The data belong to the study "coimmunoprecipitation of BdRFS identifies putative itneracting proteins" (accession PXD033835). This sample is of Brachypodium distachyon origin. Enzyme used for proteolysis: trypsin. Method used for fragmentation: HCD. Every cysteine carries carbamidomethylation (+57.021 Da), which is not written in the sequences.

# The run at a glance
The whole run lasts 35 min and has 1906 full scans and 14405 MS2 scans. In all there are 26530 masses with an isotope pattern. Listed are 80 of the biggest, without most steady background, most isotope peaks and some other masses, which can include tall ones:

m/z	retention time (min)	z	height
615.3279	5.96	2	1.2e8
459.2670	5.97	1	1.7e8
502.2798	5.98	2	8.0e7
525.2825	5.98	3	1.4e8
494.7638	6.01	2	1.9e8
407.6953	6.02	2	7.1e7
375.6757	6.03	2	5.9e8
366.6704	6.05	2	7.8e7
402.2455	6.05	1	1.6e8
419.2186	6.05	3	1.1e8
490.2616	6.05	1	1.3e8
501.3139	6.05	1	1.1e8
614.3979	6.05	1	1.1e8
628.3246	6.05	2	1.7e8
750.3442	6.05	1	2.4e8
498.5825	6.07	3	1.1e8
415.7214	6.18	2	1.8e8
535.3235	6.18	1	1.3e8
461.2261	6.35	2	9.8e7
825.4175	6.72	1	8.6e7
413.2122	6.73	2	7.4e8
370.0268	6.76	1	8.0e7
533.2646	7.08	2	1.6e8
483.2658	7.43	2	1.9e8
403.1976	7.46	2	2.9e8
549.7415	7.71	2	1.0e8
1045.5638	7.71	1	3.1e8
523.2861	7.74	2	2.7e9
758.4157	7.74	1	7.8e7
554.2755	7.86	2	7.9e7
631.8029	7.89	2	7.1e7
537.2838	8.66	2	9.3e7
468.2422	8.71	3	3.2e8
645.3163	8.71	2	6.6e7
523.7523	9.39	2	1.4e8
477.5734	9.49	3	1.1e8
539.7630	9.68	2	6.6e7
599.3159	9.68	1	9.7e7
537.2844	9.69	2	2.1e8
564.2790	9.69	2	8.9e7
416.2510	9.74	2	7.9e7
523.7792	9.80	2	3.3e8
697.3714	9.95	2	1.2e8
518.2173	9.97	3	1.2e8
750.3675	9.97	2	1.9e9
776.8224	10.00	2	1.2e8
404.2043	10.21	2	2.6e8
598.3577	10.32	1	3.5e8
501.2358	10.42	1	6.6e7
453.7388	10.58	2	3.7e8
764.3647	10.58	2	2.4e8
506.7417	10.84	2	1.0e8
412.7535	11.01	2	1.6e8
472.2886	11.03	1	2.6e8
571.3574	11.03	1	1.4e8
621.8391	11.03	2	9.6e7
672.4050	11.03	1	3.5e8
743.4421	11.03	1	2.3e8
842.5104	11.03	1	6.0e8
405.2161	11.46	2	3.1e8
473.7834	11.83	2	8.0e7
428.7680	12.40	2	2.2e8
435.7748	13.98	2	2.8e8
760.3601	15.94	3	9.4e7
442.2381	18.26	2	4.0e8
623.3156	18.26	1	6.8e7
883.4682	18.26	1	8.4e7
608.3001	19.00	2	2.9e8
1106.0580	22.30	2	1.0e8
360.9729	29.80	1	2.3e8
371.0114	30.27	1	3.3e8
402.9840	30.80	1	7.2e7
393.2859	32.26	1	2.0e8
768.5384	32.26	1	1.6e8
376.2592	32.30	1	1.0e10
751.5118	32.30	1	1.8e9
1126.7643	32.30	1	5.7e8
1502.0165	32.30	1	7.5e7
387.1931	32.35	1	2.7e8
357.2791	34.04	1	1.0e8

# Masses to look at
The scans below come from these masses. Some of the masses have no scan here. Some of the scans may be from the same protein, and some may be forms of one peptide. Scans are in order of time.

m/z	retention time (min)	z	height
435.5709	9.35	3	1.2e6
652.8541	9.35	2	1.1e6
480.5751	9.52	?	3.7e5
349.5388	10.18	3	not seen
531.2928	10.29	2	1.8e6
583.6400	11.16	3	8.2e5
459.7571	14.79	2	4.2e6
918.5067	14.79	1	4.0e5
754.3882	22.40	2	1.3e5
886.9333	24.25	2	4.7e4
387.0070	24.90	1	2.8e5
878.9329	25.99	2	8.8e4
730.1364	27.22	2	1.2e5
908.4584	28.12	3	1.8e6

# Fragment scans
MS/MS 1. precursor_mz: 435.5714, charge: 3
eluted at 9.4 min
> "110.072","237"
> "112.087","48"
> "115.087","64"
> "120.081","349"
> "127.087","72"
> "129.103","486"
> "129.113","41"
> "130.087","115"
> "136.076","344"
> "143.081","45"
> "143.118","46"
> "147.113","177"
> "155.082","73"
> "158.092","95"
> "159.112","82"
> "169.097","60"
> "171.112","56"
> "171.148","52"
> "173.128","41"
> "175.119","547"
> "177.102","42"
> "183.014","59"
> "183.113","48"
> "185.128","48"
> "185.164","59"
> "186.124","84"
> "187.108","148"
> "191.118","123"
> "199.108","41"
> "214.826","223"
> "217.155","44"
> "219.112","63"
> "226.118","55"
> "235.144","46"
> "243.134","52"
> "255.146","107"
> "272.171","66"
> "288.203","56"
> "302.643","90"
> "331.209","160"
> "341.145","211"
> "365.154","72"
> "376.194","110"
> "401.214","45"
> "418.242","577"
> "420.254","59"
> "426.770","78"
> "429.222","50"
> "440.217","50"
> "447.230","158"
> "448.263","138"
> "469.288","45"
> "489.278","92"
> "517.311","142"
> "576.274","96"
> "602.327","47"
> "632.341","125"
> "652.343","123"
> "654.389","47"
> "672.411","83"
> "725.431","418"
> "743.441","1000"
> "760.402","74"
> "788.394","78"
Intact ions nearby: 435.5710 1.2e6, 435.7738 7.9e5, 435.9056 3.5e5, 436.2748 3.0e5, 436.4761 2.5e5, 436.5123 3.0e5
Assignments: 175.119: y1 +R | 331.209: y3 +GV | 418.242: y4 +S | 517.311: y5 +V | 632.341: y6 +D | 760.402: y8 +GA | 429.222: y9^2 +P | 186.124: b2 +GK | 602.327: b6 | 788.394: b8 +AD | 158.092: y1-NH3 | 401.214: y4-NH3 | 169.097: b2-NH3 | 226.118: int(PGA) | 341.145: int(PGAD) | 440.217: int(PGADV) | 112.087: R-NH3 immonium | 129.113: R immonium | 136.076: Y immonium
ID: GKYVPGADVSGVR
Confidence in the match: 99%
Protein: U4/U6.U5 small nuclear ribonucleoprotein 27kDa protein domain-containing protein (LOC100845591, I1HLB3)

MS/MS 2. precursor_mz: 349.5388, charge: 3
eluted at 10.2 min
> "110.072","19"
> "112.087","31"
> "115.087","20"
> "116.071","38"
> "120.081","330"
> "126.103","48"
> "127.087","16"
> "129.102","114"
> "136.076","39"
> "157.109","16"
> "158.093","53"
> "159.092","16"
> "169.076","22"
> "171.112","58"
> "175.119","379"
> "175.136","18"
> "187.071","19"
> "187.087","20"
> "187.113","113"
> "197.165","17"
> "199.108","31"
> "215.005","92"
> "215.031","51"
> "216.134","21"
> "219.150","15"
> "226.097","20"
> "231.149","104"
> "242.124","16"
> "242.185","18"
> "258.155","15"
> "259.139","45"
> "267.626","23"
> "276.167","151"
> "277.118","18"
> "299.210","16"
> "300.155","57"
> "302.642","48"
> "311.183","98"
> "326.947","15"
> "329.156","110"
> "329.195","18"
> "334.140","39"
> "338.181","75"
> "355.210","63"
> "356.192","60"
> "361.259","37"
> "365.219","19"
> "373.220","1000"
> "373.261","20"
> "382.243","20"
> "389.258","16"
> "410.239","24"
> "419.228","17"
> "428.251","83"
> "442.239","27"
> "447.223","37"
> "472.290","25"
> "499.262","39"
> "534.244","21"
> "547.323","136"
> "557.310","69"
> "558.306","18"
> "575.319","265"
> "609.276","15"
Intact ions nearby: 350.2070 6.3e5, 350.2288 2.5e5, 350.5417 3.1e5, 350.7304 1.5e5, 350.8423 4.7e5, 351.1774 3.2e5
Assignments: 175.119: y1 +R | 276.167: y2 +T | 373.220: y3 +P | 187.113: y3^2 | 472.290: y4 +V | 242.185: b2 +KL | 299.210: b3 +G | 428.251: b4 +E | 575.319: b5 +F | 157.109: y1-H2O | 158.093: y1-NH3 | 258.155: y2-H2O | 259.139: y2-NH3 | 355.210: y3-H2O | 356.192: y3-NH3 | 410.239: b4-H2O | 557.310: b5-H2O | 547.323: a5 | 171.112: int(LG) | 187.071: int(GE) | 199.108: int(PT) | 277.118: int(EF) | 300.155: int(LGE) | 334.140: int(GEF) | 447.223: int(LGEF) | 112.087: R-NH3 immonium | 120.081: F immonium
ID: KLGEFVPTR
Confidence in the match: 99%
Protein: Small ribosomal subunit protein uS19c (rps19, B3TN90)

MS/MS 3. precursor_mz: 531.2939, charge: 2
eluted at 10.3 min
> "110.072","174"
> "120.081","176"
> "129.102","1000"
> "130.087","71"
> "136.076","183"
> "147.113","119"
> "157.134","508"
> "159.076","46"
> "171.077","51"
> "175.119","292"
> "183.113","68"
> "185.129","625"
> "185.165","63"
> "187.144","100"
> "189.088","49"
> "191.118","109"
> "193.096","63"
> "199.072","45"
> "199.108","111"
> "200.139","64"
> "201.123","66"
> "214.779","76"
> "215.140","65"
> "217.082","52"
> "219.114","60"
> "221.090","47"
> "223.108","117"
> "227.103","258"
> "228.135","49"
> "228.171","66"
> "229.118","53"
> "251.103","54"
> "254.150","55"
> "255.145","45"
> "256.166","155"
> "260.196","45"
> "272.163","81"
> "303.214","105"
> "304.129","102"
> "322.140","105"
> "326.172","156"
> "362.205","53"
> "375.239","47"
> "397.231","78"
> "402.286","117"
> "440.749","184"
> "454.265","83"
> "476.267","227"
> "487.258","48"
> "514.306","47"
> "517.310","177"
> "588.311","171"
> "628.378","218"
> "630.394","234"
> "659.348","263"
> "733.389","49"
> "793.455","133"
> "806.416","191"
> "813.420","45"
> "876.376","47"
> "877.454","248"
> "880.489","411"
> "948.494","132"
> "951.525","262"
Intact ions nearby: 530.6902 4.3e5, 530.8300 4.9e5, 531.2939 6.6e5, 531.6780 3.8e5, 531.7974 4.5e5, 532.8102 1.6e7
Assignments: 175.119: y1 +R | 487.258: y4 +QSP | 588.311: y5 +T | 659.348: y6 +A | 806.416: y7 +F | 877.454: y8 +A | 948.494: y9 +A | 185.129: b2 +IA | 256.166: b3 +A | 255.145: y2-NH3 | 157.134: a2 | 228.171: a3 | 120.081: F immonium
ID: IAAFATQSPR
Confidence in the match: 99%
Protein: AT-hook motif nuclear-localized protein (LOC100832411, I1J3J0)

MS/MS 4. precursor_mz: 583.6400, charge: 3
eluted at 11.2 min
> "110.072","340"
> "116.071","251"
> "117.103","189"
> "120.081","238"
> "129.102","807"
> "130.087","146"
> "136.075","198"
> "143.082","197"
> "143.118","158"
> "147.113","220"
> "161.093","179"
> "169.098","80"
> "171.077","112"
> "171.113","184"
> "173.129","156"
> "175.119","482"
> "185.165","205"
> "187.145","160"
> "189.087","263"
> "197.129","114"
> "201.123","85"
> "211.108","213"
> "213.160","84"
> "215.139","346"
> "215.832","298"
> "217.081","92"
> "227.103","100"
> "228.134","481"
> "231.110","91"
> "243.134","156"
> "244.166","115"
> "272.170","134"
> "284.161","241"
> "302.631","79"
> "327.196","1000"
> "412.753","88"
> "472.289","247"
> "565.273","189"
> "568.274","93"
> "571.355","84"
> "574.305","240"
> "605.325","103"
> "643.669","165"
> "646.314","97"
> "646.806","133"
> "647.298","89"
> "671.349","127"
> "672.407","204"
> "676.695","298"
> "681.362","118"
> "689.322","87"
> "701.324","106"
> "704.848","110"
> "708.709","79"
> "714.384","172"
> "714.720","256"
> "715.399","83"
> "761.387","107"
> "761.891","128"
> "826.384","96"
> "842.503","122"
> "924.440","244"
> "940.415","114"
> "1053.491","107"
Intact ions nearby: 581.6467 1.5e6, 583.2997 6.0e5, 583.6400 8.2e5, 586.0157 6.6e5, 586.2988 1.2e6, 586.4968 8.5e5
Assignments: 175.119: y1 +R | 574.305: y5 | 689.322: y6 +D | 826.384: y7 +H | 940.415: y8 +N | 1053.491: y9 +I | 704.848: y12^2 +VQQ | 761.387: y13^2 +I | 228.134: b2 +VQ | 646.314: y11-H2O^2 | 646.806: y11-NH3^2 | 211.108: b2-NH3 | 110.072: H immonium | 761.891: y13^2 13C
ID: VQIVQQINHDGEVNR
Confidence in the match: 99%
Protein: Histone-binding protein RBBP4-like N-terminal domain-containing protein (LOC100837145, I1GQ27)

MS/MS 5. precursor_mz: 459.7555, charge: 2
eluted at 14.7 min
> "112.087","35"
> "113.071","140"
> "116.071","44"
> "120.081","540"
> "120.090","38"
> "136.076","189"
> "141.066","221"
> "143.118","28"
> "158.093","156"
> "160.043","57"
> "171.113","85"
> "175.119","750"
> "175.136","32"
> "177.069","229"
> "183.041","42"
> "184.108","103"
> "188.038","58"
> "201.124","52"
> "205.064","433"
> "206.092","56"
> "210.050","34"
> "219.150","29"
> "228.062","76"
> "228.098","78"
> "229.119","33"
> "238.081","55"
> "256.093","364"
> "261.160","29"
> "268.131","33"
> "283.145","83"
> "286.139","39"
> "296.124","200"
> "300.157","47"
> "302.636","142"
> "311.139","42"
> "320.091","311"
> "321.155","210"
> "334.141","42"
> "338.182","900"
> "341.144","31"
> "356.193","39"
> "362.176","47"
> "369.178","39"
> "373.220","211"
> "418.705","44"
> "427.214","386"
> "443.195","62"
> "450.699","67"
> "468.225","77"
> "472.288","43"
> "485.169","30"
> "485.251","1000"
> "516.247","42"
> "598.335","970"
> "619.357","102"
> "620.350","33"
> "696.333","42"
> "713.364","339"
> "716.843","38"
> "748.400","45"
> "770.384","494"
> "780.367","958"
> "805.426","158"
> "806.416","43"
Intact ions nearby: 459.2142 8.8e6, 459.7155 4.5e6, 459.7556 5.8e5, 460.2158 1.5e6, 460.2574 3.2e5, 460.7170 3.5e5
Relative to scan 2, this peptide measures about 128.10 Da lighter. Shared peaks include that scan's y1, y3 and y4. Shifted by that mass: that scan's b3 to 171.113 (b2 here), b4 to 300.157 (b3 here).
Assignments: 175.119: y1 +R | 373.220: y3 +PT | 472.288: y4 +V | 619.357: y5 +F | 748.400: y6 +E | 805.426: y7 +G | 171.113: b2 +LG | 300.157: b3 +E | 158.093: y1-NH3 | 356.193: y3-NH3 | 143.118: a2 | 112.087: R-NH3 immonium | 120.081: F immonium
ID: LGEFVPTR
Confidence in the match: 99%
Protein: Small ribosomal subunit protein uS19c (rps19, B3TN90)
Likely also present: M(ox)GDLFYR [z=2] - 205.064: b2 | 320.091: b3 | 338.182: y2 | 485.251: y3 | 598.335: y4 | 713.364: y5 | 770.384: y6

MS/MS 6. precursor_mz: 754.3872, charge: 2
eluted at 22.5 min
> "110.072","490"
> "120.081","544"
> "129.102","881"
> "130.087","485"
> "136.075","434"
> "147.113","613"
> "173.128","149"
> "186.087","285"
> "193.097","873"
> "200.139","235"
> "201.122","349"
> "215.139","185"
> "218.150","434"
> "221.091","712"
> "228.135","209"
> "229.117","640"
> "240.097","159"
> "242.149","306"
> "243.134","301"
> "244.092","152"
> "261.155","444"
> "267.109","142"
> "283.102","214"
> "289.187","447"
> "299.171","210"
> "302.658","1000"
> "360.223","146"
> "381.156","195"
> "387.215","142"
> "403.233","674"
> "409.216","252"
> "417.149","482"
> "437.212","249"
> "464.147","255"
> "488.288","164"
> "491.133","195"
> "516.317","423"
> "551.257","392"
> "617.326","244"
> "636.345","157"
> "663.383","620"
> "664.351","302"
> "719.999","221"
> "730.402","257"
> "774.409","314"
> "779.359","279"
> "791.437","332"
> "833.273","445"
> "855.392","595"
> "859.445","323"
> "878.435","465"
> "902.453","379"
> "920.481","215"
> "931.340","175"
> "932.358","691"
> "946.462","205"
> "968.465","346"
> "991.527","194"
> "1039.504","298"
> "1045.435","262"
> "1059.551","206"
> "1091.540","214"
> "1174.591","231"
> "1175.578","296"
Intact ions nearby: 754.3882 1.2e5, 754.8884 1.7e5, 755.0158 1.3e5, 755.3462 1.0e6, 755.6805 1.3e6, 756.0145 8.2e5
Assignments: 147.113: y1 +K | 261.155: y2 +N | 360.223: y3 +V | 488.288: y4 +Q | 617.326: y5 +E | 730.402: y6 +I | 859.445: y7 +E | 1059.551: y9 +SL | 1174.591: y10 +D | 221.091: b2 +GY | 129.102: y1-H2O | 130.087: y1-NH3 | 193.097: a2 | 136.075: Y immonium
ID: GYLDSLEIEQVNK
Confidence in the match: 99%
Protein: ATP synthase subunit alpha, chloroplastic (atpA, A0A1S5QLE9)

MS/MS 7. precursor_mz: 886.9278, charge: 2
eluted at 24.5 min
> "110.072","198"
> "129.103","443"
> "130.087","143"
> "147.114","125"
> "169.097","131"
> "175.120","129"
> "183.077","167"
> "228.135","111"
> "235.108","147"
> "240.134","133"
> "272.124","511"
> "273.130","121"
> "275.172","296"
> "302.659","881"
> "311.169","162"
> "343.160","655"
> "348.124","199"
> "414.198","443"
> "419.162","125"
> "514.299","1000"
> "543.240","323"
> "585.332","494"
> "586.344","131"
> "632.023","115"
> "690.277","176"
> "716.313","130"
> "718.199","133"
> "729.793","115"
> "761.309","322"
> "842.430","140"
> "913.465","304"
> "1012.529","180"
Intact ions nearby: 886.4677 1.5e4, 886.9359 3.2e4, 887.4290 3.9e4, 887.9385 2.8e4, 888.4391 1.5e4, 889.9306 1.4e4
Assignments: 147.114: y1 +K | 275.172: y3 +AG | 514.299: y6 +PAA | 585.332: y7 +A | 842.430: y10 +DAA | 913.465: y11 +A | 1012.529: y12 +V | 272.124: b3 +(ac)-SAA | 343.160: b4 +A | 414.198: b5 +A | 543.240: b6 +E | 690.277: b7 +M(ox) | 761.309: b8 +A | 129.103: y1-H2O | 130.087: y1-NH3 | 183.077: b2-H2O | 169.097: int(AP) | 240.134: int(AAP) | 311.169: int(AAAP) | 348.124: int(AEM(ox))
ID: (ac)-SAAAAEM(ox)AVADAAAPAAAGK
Confidence in the match: 99%
Protein: HMG box domain-containing protein (LOC100842658, I1I9M8)

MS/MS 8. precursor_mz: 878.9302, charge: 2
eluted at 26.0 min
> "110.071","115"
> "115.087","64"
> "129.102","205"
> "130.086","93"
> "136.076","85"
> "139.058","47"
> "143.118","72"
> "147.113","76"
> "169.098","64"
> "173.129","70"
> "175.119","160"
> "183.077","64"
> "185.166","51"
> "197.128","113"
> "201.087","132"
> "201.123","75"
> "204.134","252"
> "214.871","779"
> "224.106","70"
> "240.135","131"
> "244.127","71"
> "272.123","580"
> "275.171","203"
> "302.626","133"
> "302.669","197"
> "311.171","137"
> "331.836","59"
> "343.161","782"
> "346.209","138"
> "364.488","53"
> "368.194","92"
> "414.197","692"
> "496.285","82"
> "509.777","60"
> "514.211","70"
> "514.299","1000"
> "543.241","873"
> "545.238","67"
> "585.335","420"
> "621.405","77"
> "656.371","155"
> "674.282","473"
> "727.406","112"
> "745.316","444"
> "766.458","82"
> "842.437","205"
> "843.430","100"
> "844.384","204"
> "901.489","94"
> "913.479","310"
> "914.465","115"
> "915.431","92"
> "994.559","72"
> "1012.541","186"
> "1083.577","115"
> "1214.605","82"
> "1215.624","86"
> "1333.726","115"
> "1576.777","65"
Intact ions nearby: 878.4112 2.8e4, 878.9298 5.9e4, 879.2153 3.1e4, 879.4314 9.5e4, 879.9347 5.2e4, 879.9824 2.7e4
Relative to scan 7, the neutral mass is about 16.00 Da lighter. Recurring here: that scan's b6, y1, y3, y6, y7, y10, y11 and y12. Moved by the same mass: that scan's b7 to 674.282, b8 to 745.316.
Assignments: 147.113: y1 +K | 204.134: y2 +G | 275.171: y3 +A | 346.209: y4 +A | 514.299: y6 +PA | 585.335: y7 +A | 656.371: y8 +A | 727.406: y9 +A | 842.437: y10 +D | 913.479: y11 +A | 1012.541: y12 +V | 1083.577: y13 +A | 201.087: b2 +(ac)-SA | 272.123: b3 +A | 343.161: b4 +A | 414.197: b5 +A | 543.241: b6 +E | 674.282: b7 +M | 745.316: b8 +A | 844.384: b9 +V | 915.431: b10 +A | 129.102: y1-H2O | 130.086: y1-NH3 | 183.077: b2-H2O | 244.127: a3 | 169.098: int(AP) | 240.135: int(AAP) | 311.171: int(AAAP) | 368.194: int(PAAAG)
ID: (ac)-SAAAAEMAVADAAAPAAAGK
Confidence in the match: 99%
Protein: HMG box domain-containing protein (LOC100842658, I1I9M8)

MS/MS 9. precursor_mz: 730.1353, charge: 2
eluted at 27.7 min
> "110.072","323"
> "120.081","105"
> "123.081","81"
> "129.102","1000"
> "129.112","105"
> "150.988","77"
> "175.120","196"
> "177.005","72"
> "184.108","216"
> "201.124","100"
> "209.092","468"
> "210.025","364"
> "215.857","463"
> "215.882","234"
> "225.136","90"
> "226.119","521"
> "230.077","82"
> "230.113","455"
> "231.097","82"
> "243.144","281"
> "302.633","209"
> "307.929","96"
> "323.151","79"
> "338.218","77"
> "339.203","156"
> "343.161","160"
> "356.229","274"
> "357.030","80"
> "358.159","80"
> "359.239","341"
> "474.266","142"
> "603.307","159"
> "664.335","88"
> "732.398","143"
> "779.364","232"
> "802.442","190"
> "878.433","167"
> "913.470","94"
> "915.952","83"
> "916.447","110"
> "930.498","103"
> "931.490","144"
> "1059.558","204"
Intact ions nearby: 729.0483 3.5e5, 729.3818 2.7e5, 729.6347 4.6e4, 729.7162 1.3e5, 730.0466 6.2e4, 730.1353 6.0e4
Assignments: no ion series assigned
ID: not identified
Part of the spectrum fits: NKLNDLEDALQQAKEDLAR [z=3] - 175.120: y1 | 243.144: b2 | 356.229: b3 | 359.239: y3 | 474.266: y4 | 603.307: y5 | 802.442: y7 | 930.498: y8

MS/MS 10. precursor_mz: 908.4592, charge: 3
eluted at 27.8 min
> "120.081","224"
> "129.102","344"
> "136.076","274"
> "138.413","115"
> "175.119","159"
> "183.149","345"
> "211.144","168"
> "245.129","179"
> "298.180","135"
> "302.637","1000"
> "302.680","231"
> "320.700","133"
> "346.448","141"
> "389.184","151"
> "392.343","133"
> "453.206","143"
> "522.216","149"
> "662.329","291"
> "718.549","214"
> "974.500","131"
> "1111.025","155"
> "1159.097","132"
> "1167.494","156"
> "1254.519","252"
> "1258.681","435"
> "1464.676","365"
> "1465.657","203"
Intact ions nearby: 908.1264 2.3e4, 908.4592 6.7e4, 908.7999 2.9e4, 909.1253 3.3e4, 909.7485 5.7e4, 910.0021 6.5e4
Assignments: no ion series assigned
ID: no reliable match

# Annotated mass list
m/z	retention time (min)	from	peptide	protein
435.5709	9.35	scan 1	GKYVPGADVSGVR	U4/U6.U5 small nuclear ribonucleoprotein 27kDa protein domain-containing protein (I1HLB3)
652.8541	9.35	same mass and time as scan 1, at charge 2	GKYVPGADVSGVR	U4/U6.U5 small nuclear ribonucleoprotein 27kDa protein domain-containing protein (I1HLB3)
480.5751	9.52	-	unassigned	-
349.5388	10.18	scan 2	KLGEFVPTR	rps19
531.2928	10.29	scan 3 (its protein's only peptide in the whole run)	IAAFATQSPR	AT-hook motif nuclear-localized protein (I1J3J0) (rests on one peptide)
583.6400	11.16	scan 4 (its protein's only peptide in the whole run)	VQIVQQINHDGEVNR	Histone-binding protein RBBP4-like N-terminal domain-containing protein (I1GQ27) (rests on one peptide)
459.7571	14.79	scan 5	LGEFVPTR	rps19
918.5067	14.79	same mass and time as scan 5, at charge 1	LGEFVPTR	rps19
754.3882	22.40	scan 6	GYLDSLEIEQVNK	atpA
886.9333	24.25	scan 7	(ac)-SAAAAEM(ox)AVADAAAPAAAGK	HMG box domain-containing protein (I1I9M8)
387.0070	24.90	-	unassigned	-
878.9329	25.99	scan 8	(ac)-SAAAAEMAVADAAAPAAAGK	HMG box domain-containing protein (I1I9M8)
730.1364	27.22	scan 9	unassigned	-
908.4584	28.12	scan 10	unassigned	-

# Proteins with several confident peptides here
- Scans 2 and 5: 2 peptides of Small ribosomal subunit protein uS19c (rps19, B3TN90). These scans cover residues 69-77 of its 93 residues.